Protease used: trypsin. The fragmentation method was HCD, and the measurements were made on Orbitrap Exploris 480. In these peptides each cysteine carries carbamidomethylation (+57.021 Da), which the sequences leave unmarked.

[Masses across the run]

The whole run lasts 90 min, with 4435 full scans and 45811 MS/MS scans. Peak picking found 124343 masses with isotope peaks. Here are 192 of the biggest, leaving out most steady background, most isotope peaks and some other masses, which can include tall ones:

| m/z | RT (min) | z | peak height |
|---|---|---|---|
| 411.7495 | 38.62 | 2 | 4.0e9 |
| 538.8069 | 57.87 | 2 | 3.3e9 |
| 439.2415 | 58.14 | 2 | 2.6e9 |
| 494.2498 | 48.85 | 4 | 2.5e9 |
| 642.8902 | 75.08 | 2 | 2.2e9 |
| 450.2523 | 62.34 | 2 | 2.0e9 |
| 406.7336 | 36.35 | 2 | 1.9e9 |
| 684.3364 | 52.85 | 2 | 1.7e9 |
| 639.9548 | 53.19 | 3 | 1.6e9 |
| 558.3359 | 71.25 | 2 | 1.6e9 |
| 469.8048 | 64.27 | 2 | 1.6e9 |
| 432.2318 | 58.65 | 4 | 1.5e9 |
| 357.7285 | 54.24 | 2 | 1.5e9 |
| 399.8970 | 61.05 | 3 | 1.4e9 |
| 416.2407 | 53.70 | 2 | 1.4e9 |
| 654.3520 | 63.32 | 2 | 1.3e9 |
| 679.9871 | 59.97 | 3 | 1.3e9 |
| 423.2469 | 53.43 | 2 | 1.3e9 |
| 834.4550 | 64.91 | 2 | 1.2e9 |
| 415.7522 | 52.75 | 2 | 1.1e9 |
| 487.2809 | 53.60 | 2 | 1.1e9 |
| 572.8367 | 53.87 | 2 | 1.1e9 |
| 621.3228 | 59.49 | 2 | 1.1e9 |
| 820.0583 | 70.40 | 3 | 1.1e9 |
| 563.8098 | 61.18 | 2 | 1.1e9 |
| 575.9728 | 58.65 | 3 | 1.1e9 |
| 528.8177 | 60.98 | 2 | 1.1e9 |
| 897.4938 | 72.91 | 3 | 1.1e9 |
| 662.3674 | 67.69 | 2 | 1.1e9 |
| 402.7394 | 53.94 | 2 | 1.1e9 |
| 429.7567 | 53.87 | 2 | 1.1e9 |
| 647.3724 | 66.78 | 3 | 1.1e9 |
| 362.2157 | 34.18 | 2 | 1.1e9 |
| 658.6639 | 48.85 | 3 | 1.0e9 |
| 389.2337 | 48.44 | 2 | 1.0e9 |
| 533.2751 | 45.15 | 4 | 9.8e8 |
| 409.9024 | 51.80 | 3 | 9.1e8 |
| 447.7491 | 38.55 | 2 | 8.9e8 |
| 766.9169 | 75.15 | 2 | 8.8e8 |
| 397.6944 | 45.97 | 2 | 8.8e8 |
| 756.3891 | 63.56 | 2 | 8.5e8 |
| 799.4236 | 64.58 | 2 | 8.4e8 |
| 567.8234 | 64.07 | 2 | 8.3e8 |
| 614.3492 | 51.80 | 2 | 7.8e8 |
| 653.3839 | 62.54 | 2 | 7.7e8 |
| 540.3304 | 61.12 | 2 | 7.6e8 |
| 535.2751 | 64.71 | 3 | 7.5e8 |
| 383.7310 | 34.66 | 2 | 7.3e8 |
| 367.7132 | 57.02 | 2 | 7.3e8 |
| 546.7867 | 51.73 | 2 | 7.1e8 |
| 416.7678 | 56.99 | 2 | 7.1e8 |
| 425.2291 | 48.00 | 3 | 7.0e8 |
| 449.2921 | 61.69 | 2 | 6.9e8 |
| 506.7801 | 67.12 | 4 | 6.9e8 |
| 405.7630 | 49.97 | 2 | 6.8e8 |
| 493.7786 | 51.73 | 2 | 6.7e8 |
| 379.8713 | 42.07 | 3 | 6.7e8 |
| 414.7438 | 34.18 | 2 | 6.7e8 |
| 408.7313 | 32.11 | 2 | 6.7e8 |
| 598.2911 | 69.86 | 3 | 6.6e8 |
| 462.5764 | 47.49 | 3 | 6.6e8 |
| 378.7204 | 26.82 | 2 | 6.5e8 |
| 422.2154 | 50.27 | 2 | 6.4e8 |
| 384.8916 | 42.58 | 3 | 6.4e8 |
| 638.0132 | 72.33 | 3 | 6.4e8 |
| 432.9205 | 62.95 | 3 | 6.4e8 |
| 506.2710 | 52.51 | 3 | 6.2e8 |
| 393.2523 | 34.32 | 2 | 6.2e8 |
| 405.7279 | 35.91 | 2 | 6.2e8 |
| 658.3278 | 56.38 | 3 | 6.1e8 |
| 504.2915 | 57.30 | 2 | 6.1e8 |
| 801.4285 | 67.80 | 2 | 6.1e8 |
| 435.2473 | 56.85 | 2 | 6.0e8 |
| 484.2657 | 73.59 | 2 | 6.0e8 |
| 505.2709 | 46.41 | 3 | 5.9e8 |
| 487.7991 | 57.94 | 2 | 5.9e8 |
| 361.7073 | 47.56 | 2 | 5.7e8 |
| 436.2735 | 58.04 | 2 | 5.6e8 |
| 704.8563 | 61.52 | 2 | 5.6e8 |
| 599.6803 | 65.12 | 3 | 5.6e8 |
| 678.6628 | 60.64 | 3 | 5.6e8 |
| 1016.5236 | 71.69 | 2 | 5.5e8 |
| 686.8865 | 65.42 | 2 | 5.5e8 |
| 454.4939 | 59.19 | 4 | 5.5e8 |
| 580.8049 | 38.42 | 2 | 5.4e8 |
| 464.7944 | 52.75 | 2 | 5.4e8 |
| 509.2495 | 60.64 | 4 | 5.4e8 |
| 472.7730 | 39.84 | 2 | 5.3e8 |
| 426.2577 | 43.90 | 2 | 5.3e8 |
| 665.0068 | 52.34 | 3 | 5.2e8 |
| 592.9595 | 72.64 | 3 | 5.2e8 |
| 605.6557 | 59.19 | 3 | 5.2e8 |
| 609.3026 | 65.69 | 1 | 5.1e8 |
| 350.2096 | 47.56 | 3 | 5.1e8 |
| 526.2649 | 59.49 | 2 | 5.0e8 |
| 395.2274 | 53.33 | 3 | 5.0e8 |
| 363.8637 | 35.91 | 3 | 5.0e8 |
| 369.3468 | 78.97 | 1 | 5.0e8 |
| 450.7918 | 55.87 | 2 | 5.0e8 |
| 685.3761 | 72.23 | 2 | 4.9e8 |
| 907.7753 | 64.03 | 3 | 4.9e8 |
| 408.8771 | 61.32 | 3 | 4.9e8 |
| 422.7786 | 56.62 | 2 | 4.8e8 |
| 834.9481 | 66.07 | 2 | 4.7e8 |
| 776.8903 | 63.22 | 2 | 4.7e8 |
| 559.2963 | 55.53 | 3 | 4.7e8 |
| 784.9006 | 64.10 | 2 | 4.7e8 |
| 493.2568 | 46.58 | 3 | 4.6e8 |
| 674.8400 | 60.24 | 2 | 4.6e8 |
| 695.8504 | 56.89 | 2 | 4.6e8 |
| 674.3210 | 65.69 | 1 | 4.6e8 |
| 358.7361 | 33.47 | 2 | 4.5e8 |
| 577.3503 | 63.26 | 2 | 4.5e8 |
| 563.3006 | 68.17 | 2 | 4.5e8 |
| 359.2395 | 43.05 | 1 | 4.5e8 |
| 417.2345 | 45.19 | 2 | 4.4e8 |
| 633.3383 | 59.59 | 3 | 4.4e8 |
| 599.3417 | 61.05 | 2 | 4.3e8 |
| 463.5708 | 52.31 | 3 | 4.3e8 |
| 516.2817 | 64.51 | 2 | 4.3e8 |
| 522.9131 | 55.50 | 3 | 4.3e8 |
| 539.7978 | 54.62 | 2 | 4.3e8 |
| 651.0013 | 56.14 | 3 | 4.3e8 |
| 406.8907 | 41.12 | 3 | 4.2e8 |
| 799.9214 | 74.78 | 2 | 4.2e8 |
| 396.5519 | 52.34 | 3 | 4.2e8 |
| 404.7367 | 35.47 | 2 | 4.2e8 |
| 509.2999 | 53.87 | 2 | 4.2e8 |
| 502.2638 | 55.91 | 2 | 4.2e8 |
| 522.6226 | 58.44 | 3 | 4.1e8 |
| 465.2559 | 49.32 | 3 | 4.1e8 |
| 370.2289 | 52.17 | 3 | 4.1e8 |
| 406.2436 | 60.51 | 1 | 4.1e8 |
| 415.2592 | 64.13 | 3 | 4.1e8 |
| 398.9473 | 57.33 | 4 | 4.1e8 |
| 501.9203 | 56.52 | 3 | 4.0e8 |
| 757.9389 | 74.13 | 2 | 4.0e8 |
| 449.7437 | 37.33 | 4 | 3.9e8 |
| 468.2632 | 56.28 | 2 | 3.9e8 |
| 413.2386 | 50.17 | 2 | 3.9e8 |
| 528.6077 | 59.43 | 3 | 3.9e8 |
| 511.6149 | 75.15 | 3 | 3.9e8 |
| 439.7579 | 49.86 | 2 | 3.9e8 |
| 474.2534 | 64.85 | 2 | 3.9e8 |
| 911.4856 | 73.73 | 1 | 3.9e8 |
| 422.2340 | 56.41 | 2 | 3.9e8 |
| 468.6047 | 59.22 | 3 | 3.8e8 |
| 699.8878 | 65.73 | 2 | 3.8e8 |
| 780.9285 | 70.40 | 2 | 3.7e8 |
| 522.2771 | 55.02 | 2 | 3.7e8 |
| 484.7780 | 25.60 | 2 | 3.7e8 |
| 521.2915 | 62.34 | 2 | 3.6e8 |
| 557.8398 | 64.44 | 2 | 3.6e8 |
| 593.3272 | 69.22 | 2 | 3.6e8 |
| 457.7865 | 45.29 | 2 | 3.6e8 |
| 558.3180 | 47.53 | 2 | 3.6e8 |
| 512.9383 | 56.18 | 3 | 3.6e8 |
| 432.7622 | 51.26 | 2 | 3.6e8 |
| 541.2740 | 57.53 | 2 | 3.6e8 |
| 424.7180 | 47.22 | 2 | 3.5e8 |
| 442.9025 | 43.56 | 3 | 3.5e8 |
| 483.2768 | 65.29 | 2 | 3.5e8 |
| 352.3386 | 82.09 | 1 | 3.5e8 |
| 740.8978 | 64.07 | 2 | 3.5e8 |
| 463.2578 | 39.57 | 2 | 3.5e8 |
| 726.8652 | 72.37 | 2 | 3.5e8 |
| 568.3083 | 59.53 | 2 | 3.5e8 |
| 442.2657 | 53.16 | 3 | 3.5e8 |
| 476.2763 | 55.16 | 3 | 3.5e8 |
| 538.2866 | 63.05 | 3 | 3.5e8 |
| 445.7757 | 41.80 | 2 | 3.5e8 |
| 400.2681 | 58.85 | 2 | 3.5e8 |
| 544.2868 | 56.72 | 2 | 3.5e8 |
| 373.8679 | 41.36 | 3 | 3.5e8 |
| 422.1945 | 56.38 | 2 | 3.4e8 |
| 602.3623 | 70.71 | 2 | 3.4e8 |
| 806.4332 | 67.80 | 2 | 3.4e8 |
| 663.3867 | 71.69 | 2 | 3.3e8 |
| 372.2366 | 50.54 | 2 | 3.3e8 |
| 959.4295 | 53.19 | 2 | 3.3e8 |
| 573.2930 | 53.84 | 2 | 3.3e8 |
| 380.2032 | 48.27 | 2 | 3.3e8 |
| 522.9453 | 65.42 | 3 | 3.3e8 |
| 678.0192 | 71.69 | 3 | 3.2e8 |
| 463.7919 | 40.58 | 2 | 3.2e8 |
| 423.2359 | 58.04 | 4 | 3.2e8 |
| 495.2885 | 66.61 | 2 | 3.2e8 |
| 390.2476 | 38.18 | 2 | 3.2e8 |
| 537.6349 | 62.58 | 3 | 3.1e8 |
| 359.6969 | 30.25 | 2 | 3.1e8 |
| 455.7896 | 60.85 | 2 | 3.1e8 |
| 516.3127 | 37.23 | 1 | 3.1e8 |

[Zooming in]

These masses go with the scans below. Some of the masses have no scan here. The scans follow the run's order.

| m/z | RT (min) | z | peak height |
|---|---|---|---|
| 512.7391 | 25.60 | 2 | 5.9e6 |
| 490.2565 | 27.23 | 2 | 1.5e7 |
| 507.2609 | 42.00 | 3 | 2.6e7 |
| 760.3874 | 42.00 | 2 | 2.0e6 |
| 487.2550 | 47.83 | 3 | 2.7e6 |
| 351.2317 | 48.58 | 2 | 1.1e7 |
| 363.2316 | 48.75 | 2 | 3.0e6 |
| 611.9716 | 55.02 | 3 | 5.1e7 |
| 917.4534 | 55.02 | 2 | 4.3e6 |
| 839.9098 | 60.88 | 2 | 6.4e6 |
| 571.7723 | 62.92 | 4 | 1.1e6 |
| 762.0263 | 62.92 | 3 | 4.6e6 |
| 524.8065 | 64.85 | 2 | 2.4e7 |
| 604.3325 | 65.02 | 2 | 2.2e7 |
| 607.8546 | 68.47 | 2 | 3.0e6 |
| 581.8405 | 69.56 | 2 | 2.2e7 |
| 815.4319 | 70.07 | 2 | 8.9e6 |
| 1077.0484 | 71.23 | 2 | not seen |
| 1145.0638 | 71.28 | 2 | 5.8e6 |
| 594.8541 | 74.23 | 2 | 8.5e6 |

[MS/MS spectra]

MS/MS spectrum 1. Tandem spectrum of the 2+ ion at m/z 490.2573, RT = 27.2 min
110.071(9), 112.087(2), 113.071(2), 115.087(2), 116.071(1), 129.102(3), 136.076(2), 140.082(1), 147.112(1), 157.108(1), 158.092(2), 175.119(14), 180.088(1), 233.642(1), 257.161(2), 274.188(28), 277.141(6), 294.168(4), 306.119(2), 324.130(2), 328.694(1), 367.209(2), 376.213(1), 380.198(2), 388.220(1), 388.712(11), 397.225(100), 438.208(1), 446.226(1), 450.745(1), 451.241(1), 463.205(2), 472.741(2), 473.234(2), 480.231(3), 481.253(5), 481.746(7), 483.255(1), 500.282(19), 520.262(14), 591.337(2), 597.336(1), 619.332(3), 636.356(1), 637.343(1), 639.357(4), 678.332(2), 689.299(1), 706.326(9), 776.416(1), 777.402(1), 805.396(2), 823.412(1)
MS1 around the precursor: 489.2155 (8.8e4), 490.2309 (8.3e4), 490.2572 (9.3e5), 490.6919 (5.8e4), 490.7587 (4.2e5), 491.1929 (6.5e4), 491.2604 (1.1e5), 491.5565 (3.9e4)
Best hit: ADHRPEVR, 99%
Labelled peaks: {"immonium H": 110.071, "immonium R-17": 112.087, "y1-18": 157.108, "y1-17": 158.092, "y1": 175.119, "y2-17": 257.161, "y2": 274.188, "HR internal": 294.168, "b3-18": 306.119, "b3": 324.130, "y5^2+": 328.694, "y6-18^2+": 388.220, "y6-17^2+": 388.712, "y6^2+": 397.225, "y7-17^2+": 446.226, "b4-17": 463.205, "b4": 480.231, "precursor-18^2+": 481.253, "precursor-17^2+": 481.746, "y4-17": 483.255, "y4": 500.282, "HRPE internal": 520.262, "y5-17": 639.357, "a6": 678.332, "b6-17": 689.299, "b6": 706.326, "y6-17": 776.416, "a7": 777.402, "b7": 805.396}

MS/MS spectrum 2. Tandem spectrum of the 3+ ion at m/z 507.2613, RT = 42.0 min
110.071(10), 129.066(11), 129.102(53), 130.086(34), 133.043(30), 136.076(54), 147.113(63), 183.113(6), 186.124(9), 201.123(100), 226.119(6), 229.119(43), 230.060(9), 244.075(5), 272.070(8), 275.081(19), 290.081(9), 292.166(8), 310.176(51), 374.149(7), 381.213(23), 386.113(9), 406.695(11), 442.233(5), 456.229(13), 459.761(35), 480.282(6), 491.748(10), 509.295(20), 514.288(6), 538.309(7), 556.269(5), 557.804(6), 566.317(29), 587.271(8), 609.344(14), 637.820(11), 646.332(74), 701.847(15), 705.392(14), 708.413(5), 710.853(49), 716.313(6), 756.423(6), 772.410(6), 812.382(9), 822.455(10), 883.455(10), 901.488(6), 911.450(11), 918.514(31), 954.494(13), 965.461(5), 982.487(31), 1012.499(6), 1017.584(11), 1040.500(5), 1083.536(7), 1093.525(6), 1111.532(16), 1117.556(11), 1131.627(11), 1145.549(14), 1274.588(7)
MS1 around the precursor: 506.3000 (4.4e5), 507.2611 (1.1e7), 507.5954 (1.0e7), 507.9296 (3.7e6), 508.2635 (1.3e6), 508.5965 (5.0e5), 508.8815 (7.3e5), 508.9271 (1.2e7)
Best hit: VECNVGRPQVAYK, 99%
Labelled peaks: {"y1-18": 129.102, "y1-17": 130.086, "immonium C(cam)": 133.043, "immonium Y": 136.076, "y1": 147.113, "a2": 201.123, "PQ internal": 226.119, "b2": 229.119, "EC-18 internal": 272.070, "CN internal": 275.081, "EC internal": 290.081, "y2-18": 292.166, "y2": 310.176, "CNV internal": 374.149, "y3": 381.213, "y8^2+": 459.761, "y4": 480.282, "y9^2+": 509.295, "y10-17^2+": 557.804, "y10^2+": 566.317, "y11-17^2+": 637.820, "y11^2+": 646.332, "y12-18^2+": 701.847, "y6": 705.392, "y12^2+": 710.853, "y8-17": 901.488, "y8": 918.514, "a9": 1012.499, "y9": 1017.584, "b9": 1040.500, "y10": 1131.627}

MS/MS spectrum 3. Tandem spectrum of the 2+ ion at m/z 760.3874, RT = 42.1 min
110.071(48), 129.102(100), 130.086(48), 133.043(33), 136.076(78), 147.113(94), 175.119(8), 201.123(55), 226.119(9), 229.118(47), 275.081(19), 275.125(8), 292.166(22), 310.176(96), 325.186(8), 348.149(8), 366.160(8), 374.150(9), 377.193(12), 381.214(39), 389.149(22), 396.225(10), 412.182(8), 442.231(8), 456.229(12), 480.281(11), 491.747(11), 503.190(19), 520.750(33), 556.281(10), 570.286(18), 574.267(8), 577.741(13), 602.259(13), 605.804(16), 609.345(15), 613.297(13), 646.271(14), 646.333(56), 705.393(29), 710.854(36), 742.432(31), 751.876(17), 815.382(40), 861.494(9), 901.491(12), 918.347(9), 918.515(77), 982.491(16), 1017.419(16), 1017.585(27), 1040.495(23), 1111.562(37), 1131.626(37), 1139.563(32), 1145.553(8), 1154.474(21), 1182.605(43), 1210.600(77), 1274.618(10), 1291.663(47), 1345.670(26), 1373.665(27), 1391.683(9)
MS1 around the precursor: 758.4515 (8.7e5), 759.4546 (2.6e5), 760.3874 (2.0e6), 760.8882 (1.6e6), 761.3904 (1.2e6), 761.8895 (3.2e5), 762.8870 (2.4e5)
The same neutral mass as scan 2, at another charge and at about the same time. Shared peaks include that scan's y3, y4, y6, y8, y9, y10, y11^2+ and y12^2+.
Best hit: VECNVGRPQVAYK, 99%
Labelled peaks: {"y1-18": 129.102, "y1-17": 130.086, "immonium C(cam)": 133.043, "immonium Y": 136.076, "y1": 147.113, "a2": 201.123, "PQ internal": 226.119, "b2": 229.118, "CN internal": 275.081, "y2-18": 292.166, "y2": 310.176, "PQV internal": 325.186, "CNV internal": 374.150, "y3": 381.214, "b3": 389.149, "PQVA internal": 396.225, "y4": 480.281, "b4": 503.190, "b9^2+": 520.750, "b10^2+": 570.286, "a5": 574.267, "b5": 602.259, "b11^2+": 605.804, "y11^2+": 646.333, "y6": 705.393, "y12^2+": 710.854, "precursor-17^2+": 751.876, "b7": 815.382, "y7": 861.494, "y8-17": 901.491, "y8": 918.515, "y9": 1017.585, "b9": 1040.495, "a10": 1111.562, "y10": 1131.626, "b10": 1139.563, "a11": 1182.605, "b11": 1210.600, "y11": 1291.663, "a12": 1345.670, "b12": 1373.665}

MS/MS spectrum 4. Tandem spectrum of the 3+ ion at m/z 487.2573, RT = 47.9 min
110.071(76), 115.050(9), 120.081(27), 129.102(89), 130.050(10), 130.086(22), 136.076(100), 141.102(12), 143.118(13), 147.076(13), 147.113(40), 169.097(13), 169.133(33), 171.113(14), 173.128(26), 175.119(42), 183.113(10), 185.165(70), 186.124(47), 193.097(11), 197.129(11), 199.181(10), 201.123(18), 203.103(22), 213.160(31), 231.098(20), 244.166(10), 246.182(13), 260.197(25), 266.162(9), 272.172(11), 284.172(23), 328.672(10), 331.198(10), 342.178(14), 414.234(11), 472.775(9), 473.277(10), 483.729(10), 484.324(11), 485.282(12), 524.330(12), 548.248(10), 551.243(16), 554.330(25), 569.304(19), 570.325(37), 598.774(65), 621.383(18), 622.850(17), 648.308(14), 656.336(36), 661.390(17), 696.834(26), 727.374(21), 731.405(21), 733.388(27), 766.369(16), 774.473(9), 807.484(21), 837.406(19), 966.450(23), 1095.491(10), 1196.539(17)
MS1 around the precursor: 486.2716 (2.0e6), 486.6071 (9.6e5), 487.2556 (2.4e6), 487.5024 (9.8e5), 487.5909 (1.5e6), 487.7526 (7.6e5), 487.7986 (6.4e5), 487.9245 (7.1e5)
Best hit: KGDLVGYASGLDHK, 98%
Labelled peaks: {"immonium H": 110.071, "y1-18": 129.102, "y1-17": 130.086, "immonium Y": 136.076, "y1": 147.113, "b2-17": 169.097, "b2": 186.124, "y2-18": 266.162, "y2": 284.172, "y6^2+": 328.672, "b4": 414.234, "y5": 569.304, "b6": 570.325, "y6": 656.336, "y7": 727.374, "b7": 733.388}

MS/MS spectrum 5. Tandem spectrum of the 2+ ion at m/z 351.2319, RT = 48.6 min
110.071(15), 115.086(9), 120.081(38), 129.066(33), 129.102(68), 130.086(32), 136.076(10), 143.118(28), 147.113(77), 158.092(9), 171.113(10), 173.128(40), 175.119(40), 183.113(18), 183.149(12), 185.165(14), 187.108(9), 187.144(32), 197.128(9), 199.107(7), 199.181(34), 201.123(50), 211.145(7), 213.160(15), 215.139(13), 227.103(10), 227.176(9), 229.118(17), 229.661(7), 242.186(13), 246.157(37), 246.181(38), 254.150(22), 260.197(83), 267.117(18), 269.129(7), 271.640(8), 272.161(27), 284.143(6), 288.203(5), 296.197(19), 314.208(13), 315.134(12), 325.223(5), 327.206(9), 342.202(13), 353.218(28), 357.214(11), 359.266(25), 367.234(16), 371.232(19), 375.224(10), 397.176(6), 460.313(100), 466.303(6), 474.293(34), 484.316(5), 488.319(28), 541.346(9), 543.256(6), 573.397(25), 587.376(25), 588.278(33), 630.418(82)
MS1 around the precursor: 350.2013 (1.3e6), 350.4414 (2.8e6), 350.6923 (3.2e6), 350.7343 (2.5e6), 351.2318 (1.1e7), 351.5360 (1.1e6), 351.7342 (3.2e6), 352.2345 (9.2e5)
Best hit: AGITVLK, 95%
Labelled peaks: {"b2": 129.066, "y1-18": 129.102, "y1-17": 130.086, "y1": 147.113, "y2-18": 242.186, "GIT-18 internal": 254.150, "y2": 260.197, "GIT internal": 272.161, "ITV-18 internal": 296.197, "ITV internal": 314.208, "y3": 359.266, "GITV internal": 371.232, "y4": 460.313, "y5": 573.397, "y6": 630.418}

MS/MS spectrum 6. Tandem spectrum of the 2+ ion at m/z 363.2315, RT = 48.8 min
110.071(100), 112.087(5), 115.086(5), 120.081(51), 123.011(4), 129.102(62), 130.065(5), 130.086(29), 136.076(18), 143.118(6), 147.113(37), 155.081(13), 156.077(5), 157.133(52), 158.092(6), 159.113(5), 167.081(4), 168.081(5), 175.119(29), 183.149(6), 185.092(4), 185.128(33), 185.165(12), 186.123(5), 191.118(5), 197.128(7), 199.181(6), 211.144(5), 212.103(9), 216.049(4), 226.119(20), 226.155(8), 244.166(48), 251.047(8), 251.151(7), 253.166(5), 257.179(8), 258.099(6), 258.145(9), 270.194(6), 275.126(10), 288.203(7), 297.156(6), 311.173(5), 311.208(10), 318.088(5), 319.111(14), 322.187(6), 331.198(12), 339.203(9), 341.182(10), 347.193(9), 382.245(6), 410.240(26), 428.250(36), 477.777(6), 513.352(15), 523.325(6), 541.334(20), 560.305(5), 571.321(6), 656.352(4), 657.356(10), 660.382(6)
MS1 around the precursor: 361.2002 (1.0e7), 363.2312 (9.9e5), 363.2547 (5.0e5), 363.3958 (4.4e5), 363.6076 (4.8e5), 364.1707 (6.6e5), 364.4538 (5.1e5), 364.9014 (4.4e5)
Best hit: ALIPSPK, 90%
Labelled peaks: {"y1-18": 129.102, "y1-17": 130.086, "y1": 147.113, "a2": 157.133, "b2": 185.128, "y2-18": 226.155, "y2": 244.166, "y3": 331.198, "y4-18": 410.240, "y4": 428.250, "y5-18": 523.325, "y5": 541.334}

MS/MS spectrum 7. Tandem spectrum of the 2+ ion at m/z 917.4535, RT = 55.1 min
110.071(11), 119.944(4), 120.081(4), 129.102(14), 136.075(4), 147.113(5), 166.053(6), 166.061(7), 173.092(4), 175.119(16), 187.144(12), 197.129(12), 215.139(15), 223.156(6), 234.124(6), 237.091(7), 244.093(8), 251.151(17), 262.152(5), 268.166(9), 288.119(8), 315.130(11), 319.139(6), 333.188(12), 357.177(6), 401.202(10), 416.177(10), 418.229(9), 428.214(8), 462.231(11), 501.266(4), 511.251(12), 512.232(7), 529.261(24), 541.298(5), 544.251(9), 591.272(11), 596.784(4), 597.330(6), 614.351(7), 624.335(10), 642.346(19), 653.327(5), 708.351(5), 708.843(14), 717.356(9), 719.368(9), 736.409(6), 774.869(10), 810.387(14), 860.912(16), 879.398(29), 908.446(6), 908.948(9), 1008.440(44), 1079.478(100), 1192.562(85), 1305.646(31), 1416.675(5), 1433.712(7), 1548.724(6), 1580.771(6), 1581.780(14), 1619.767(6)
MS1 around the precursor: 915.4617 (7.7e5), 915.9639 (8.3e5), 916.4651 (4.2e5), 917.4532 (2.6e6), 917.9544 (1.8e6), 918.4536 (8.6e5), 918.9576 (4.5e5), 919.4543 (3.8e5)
Best hit: ITADQLLAECKEEASR, 99%
Labelled peaks: {"TA internal": 173.092, "y1": 175.119, "a2": 187.144, "b2-18": 197.129, "b2": 215.139, "DQ internal": 244.093, "y2": 262.152, "b3-18": 268.166, "TAD internal": 288.119, "ADQ internal": 315.130, "y3": 333.188, "DQL internal": 357.177, "b4": 401.202, "TADQ internal": 416.177, "ADQL internal": 428.214, "y4": 462.231, "a5": 501.266, "b5-18": 511.251, "b5-17": 512.232, "b5": 529.261, "y5": 591.272, "y10^2+": 596.784, "a6": 614.351, "b6-18": 624.335, "b6": 642.346, "y11^2+": 653.327, "y12-18^2+": 708.351, "y12-17^2+": 708.843, "y12^2+": 717.356, "y6": 719.368, "y13^2+": 774.869, "y14^2+": 810.387, "y15^2+": 860.912, "y7": 879.398, "precursor-18^2+": 908.446, "precursor-17^2+": 908.948, "y8": 1008.440, "y9": 1079.478, "y10": 1192.562, "y11": 1305.646, "y12-17": 1416.675, "y12": 1433.712, "y13": 1548.724, "y14": 1619.767}

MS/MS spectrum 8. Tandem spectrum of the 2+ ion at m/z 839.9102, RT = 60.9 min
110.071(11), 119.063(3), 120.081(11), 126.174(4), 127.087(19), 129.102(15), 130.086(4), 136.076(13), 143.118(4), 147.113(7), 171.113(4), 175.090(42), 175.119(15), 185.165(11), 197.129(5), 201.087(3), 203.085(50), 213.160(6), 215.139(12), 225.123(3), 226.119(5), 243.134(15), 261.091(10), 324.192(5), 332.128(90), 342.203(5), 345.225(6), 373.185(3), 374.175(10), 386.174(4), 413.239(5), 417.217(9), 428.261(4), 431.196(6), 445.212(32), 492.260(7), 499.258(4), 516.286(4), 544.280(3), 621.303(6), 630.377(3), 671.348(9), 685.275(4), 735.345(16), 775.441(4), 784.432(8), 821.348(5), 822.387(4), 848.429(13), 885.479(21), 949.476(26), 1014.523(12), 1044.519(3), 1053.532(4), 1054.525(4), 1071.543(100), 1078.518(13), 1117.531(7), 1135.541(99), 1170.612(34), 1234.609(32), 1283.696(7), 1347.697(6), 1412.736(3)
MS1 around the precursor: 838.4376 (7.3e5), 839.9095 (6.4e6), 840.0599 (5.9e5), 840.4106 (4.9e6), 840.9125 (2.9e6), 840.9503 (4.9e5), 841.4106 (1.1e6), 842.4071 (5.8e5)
Best hit: AMELVGETLNEM[+15.9949]GLR, 99%
Labelled peaks: {"GL-28 internal": 143.118, "GL internal": 171.113, "a2": 175.090, "y1": 175.119, "LV-28 internal": 185.165, "TL-18 internal": 197.129, "b2": 203.085, "LV internal": 213.160, "TL internal": 215.139, "EL-18 internal": 225.123, "EL internal": 243.134, "ME internal": 261.091, "ELV-18 internal": 324.192, "b3": 332.128, "ELV internal": 342.203, "y3": 345.225, "MEL internal": 374.175, "a4": 417.217, "y4-64": 428.261, "b4": 445.212, "y4": 492.260, "a5": 516.286, "b5": 544.280, "y5": 621.303, "y6-64": 671.348, "y6": 735.345, "y7-64": 784.432, "y7": 848.429, "y8-64": 885.479, "y8": 949.476, "y9-64": 1014.523, "y10-64": 1071.543, "y9": 1078.518, "y10-18": 1117.531, "y10": 1135.541, "y11-64": 1170.612, "y11": 1234.609, "y12-64": 1283.696, "y12": 1347.697, "y13-64": 1412.736}

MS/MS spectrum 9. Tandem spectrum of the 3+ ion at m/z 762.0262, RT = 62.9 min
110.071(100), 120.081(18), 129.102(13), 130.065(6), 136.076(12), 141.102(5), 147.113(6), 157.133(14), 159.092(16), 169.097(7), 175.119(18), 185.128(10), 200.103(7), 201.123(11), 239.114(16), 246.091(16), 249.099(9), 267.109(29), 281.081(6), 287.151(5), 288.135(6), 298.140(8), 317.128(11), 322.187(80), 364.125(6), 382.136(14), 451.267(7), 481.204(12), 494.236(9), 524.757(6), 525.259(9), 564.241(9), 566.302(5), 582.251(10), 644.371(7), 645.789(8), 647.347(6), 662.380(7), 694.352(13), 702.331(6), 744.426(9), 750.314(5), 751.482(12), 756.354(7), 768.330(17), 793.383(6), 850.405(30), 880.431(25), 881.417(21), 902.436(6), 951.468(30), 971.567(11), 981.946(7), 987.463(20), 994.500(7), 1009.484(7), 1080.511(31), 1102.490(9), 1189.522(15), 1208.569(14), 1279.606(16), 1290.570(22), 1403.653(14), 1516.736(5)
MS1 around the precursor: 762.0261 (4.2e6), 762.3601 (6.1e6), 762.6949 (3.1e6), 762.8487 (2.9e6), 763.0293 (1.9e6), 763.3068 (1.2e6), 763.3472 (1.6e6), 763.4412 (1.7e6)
Best hit: HEDVTWLLTSDHGNIEDFR, 99%
Labelled peaks: {"immonium H": 110.071, "immonium F": 120.081, "immonium W": 159.092, "y1": 175.119, "VT internal": 201.123, "a2": 239.114, "b2-18": 249.099, "b2": 267.109, "TW internal": 288.135, "y2": 322.187, "b3-18": 364.125, "b3": 382.136, "b4": 481.204, "y8^2+": 494.236, "b5-18": 564.241, "b5": 582.251, "y11^2+": 645.789, "y12^2+": 702.331, "b6-18": 750.314, "precursor-17^3+": 756.354, "b6": 768.330, "y6": 793.383, "y7": 850.405, "b7": 881.417, "y15^2+": 902.436, "b17^2+": 981.946, "y8": 987.463, "b8": 994.500, "y17^2+": 1009.484, "y9": 1102.490, "y10": 1189.522, "b11-18": 1279.606, "y11": 1290.570, "y12": 1403.653, "y13": 1516.736}

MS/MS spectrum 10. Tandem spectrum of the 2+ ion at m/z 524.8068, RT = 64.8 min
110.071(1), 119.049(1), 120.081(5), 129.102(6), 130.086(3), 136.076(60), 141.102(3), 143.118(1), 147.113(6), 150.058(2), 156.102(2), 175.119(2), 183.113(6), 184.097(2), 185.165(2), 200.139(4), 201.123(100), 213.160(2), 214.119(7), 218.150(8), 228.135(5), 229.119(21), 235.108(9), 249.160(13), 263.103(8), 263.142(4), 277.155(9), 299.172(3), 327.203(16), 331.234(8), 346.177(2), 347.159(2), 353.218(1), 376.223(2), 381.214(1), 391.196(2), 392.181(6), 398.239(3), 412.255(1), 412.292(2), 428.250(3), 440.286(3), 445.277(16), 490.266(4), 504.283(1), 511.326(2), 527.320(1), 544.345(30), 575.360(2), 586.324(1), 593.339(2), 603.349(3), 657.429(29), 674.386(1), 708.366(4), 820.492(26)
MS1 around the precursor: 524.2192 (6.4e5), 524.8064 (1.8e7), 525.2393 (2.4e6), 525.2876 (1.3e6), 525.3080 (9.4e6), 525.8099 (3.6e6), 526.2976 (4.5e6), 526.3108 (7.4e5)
Best hit: DLYLVNLAK, 99%
Labelled peaks: {"y1-18": 129.102, "y1-17": 130.086, "immonium Y": 136.076, "y1": 147.113, "LV-28 internal": 185.165, "y2-18": 200.139, "a2": 201.123, "LV internal": 213.160, "VN internal": 214.119, "y2": 218.150, "NL internal": 228.135, "b2": 229.119, "LY-28 internal": 249.160, "LY internal": 277.155, "NLA internal": 299.172, "LVN internal": 327.203, "y3": 331.234, "YLV internal": 376.223, "b3": 392.181, "VNLA internal": 398.239, "y4-17": 428.250, "LVNL internal": 440.286, "y4": 445.277, "YLVN internal": 490.266, "y5-17": 527.320, "y5": 544.345, "b5-18": 586.324, "y6": 657.429, "y7": 820.492}

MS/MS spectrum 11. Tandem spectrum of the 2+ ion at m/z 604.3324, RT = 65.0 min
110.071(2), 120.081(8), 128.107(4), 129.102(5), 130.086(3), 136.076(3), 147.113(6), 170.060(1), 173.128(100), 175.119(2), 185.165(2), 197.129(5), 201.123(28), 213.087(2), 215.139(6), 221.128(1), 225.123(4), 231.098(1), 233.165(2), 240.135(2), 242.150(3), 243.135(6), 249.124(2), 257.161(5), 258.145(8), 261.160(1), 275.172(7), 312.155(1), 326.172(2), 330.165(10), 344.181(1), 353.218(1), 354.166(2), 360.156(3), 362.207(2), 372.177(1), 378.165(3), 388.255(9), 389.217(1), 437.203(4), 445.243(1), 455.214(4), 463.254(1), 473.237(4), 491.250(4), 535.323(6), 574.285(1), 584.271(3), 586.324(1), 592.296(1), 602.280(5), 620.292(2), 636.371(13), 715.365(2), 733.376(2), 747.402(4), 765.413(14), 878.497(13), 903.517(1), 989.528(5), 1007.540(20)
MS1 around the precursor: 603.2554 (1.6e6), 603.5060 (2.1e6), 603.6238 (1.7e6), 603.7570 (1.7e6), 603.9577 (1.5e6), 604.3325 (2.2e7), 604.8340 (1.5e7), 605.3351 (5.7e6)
Best hit: SIELETFLQK, 99%
Labelled peaks: {"immonium F": 120.081, "y1-18": 129.102, "y1-17": 130.086, "y1": 147.113, "a2": 173.128, "b2": 201.123, "ET-18 internal": 213.087, "IE-28 internal": 215.139, "TF-28 internal": 221.128, "IE-18 internal": 225.123, "ET internal": 231.098, "FL-28 internal": 233.165, "LQ internal": 242.150, "IE internal": 243.135, "TF internal": 249.124, "y2-18": 257.161, "y2-17": 258.145, "FL internal": 261.160, "y2": 275.172, "b3-18": 312.155, "LET-18 internal": 326.172, "b3": 330.165, "LET internal": 344.181, "ELE-18 internal": 354.166, "ETF-18 internal": 360.156, "TFL internal": 362.207, "ELE internal": 372.177, "ETF internal": 378.165, "y3": 388.255, "FLQ internal": 389.217, "LETF internal": 491.250, "y4": 535.323, "y5": 636.371, "y6-18": 747.402, "y6": 765.413, "y7": 878.497, "y8-18": 989.528, "y8": 1007.540}

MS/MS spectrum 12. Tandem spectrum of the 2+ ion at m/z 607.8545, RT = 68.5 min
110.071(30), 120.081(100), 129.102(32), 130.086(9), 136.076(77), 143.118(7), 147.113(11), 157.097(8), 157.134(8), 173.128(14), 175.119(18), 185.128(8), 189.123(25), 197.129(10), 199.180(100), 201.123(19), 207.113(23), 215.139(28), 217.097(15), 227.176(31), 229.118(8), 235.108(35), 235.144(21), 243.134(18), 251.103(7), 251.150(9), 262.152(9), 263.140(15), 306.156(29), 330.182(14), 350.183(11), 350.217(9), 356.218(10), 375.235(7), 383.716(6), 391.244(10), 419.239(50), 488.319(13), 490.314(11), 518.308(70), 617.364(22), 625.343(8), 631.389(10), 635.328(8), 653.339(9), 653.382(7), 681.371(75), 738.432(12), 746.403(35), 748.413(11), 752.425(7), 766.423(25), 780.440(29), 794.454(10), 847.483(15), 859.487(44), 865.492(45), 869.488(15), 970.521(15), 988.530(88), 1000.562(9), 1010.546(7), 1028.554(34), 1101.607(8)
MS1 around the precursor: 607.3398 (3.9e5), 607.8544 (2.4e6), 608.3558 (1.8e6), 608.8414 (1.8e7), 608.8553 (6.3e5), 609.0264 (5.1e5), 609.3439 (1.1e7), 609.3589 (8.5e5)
Best hit: LIELEEIISR, 99%
Labelled peaks: {"y1": 175.119, "a2": 199.180, "b2": 227.176, "y2": 262.152, "b3": 356.218, "y3": 375.235, "y4": 488.319, "y5": 617.364, "y6": 746.403, "y7": 859.487, "y8-18": 970.521, "y8": 988.530, "y9": 1101.607}

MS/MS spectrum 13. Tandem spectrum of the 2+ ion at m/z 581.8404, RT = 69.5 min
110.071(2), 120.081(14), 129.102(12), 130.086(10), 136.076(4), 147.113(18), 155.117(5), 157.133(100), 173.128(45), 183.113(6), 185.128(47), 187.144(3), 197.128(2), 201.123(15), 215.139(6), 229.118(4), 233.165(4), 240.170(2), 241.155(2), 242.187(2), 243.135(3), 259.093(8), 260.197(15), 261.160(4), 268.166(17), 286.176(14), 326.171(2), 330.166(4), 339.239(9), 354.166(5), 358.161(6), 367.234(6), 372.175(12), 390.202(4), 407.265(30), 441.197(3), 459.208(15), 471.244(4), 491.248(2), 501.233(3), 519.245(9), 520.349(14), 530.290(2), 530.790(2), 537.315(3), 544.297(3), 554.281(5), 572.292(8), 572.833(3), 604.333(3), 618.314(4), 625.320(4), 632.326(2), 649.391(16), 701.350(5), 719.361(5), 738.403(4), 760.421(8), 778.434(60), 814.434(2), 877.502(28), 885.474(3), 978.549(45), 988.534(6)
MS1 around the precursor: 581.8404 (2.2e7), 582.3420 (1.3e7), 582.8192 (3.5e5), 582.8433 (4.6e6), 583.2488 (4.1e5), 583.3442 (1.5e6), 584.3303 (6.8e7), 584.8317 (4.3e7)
Best hit: ALTVEEIFLK, 99%
Labelled peaks: {"immonium F": 120.081, "y1-18": 129.102, "y1-17": 130.086, "y1": 147.113, "a2": 157.133, "TV-28 internal": 173.128, "TV-18 internal": 183.113, "b2": 185.128, "LT-28 internal": 187.144, "LT-18 internal": 197.128, "TV internal": 201.123, "LT internal": 215.139, "VE internal": 229.118, "IF-28 internal": 233.165, "y2-18": 242.187, "EI internal": 243.135, "EE internal": 259.093, "y2": 260.197, "IF internal": 261.160, "b3-18": 268.166, "b3": 286.176, "TVE internal": 330.166, "EEI-18 internal": 354.166, "VEE internal": 358.161, "b4-18": 367.234, "EEI internal": 372.175, "EIF internal": 390.202, "y3": 407.265, "TVEE internal": 459.208, "VEEI internal": 471.244, "EEIF internal": 519.245, "y4": 520.349, "y9-18^2+": 537.315, "precursor-18^2+": 572.833, "b6-18": 625.320, "y5": 649.391, "b7-18": 738.403, "y6-18": 760.421, "y6": 778.434, "y7": 877.502, "b8-18": 885.474, "y8": 978.549}

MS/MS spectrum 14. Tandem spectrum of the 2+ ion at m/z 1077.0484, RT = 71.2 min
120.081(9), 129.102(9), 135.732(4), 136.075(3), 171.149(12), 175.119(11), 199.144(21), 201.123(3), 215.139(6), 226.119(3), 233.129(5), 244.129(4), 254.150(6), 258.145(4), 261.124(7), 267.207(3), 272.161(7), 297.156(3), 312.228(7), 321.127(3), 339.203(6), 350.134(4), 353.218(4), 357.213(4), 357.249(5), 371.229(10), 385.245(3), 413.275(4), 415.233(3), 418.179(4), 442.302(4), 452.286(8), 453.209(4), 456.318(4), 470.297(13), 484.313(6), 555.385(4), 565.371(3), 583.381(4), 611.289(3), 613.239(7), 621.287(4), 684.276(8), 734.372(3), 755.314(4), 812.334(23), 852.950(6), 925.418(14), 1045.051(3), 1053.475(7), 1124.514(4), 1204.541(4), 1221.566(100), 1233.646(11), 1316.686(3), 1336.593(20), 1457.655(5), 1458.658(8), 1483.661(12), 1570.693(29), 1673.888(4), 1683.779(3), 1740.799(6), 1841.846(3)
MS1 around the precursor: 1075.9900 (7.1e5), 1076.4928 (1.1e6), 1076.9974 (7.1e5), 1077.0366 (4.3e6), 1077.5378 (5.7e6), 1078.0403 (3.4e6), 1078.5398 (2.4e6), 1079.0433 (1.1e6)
Best hit: VVLTGISFDPAQLGAACYDR, 90%
Labelled peaks: {"immonium F": 120.081, "immonium Y": 136.075, "a2": 171.149, "y1": 175.119, "b2": 199.144, "IS internal": 201.123, "LT internal": 215.139, "LTG-18 internal": 254.150, "GIS internal": 258.145, "LTG internal": 272.161, "PAQ internal": 297.156, "b3": 312.228, "SFD internal": 350.134, "VLTG internal": 371.229, "LTGI internal": 385.245, "b4": 413.275, "a5": 442.302, "b5-18": 452.286, "y3": 453.209, "b5": 470.297, "a6": 555.385, "b6-18": 565.371, "b6": 583.381, "y11^2+": 611.289, "y4": 613.239, "y5": 684.276, "y6": 755.314, "y7": 812.334, "y8": 925.418, "y9": 1053.475, "y10": 1124.514, "y11-17": 1204.541, "y11": 1221.566, "y12": 1336.593, "y13": 1483.661, "y14": 1570.693, "y15": 1683.779, "y16": 1740.799, "y17": 1841.846}

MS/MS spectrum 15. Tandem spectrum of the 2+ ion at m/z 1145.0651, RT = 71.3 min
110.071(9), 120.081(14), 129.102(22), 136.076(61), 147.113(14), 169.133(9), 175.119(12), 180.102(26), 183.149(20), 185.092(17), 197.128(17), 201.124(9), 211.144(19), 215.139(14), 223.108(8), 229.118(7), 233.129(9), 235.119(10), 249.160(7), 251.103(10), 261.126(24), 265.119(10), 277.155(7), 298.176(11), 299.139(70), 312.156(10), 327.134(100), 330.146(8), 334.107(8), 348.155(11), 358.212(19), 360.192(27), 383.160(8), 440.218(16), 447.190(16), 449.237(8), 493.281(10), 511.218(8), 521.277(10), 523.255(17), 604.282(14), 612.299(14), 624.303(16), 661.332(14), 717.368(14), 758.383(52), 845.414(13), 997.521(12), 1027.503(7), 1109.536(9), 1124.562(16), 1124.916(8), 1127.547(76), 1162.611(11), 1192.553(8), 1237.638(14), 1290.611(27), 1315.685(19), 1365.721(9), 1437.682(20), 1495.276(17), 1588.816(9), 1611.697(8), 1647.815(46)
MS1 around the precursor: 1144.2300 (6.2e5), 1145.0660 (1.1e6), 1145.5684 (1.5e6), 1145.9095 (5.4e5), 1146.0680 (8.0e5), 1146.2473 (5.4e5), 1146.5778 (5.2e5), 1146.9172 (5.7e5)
Best hit: YYITTPIFYPNASPHIGTAY, 90%
Labelled peaks: {"immonium H": 110.071, "immonium F": 120.081, "immonium Y": 136.076, "PI-28 internal": 183.149, "SP internal": 185.092, "IT-18 internal": 197.128, "PI internal": 211.144, "IT internal": 215.139, "YP-28 internal": 233.129, "PH internal": 235.119, "YI-28 internal": 249.160, "YP internal": 261.126, "YI internal": 277.155, "a2": 299.139, "b2": 327.134, "PIF internal": 358.212, "b3": 440.218, "PIFY internal": 521.277, "b4-18": 523.255, "PNASPH internal": 604.282, "b5-18": 624.303, "y6": 661.332, "y7": 758.383, "y8": 845.414, "y11-18": 1109.536, "y11": 1127.547, "y12": 1290.611, "y13": 1437.682, "y15": 1647.815}

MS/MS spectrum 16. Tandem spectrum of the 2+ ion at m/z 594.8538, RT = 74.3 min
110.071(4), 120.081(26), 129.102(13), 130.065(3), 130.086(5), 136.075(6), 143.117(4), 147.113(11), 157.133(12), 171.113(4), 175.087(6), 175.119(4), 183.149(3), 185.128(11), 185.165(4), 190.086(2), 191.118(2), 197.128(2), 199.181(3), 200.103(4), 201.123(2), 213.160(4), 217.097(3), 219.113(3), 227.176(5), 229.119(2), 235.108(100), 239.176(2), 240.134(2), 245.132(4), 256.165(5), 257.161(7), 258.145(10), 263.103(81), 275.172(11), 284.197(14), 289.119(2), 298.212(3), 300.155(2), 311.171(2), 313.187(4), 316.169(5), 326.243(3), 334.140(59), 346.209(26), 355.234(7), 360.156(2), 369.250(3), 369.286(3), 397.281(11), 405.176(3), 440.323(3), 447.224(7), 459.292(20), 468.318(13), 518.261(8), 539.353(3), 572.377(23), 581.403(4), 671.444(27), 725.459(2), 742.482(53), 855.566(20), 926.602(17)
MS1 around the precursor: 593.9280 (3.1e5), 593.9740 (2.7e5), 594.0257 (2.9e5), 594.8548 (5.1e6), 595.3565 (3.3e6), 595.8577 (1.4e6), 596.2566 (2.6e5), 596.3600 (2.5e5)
Best hit: DFALAVLLAQK, 99%
Labelled peaks: {"immonium F": 120.081, "y1-18": 129.102, "y1-17": 130.086, "AV-28 internal": 143.117, "y1": 147.113, "AL-28 internal": 157.133, "AV internal": 171.113, "AL internal": 185.128, "VL-28 internal": 185.165, "FA-28 internal": 191.118, "LL-28 internal": 199.181, "AQ internal": 200.103, "VL internal": 213.160, "FA internal": 219.113, "LL internal": 227.176, "a2": 235.108, "ALA internal": 256.165, "y2-18": 257.161, "y2-17": 258.145, "b2": 263.103, "y2": 275.172, "LAV internal": 284.197, "LLA internal": 298.212, "LAQ internal": 313.187, "VLL internal": 326.243, "b3": 334.140, "y3": 346.209, "ALAV internal": 355.234, "LAVL internal": 397.281, "b4": 447.224, "y4": 459.292, "b5": 518.261, "y5": 572.377, "y6": 671.444, "y7-17": 725.459, "y7": 742.482, "y8": 855.566, "y9": 926.602}

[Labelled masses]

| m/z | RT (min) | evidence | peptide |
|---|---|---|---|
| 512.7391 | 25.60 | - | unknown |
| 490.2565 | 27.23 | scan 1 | ADHRPEVR |
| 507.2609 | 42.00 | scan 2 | VECNVGRPQVAYK |
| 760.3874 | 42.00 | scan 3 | VECNVGRPQVAYK |
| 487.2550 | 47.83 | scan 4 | KGDLVGYASGLDHK |
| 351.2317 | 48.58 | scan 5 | AGITVLK |
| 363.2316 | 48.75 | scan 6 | ALIPSPK |
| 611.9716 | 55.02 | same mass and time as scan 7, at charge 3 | ITADQLLAECKEEASR |
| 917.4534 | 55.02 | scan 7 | ITADQLLAECKEEASR |
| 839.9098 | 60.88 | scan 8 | AMELVGETLNEM[+15.9949]GLR |
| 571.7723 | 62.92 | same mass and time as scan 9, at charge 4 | HEDVTWLLTSDHGNIEDFR |
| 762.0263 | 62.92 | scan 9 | HEDVTWLLTSDHGNIEDFR |
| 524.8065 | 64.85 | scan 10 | DLYLVNLAK |
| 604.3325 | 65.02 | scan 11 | SIELETFLQK |
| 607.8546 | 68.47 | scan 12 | LIELEEIISR |
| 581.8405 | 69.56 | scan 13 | ALTVEEIFLK |
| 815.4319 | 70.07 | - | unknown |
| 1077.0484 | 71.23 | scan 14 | VVLTGISFDPAQLGAACYDR |
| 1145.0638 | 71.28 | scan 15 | YYITTPIFYPNASPHIGTAY |
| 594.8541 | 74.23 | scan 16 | DFALAVLLAQK |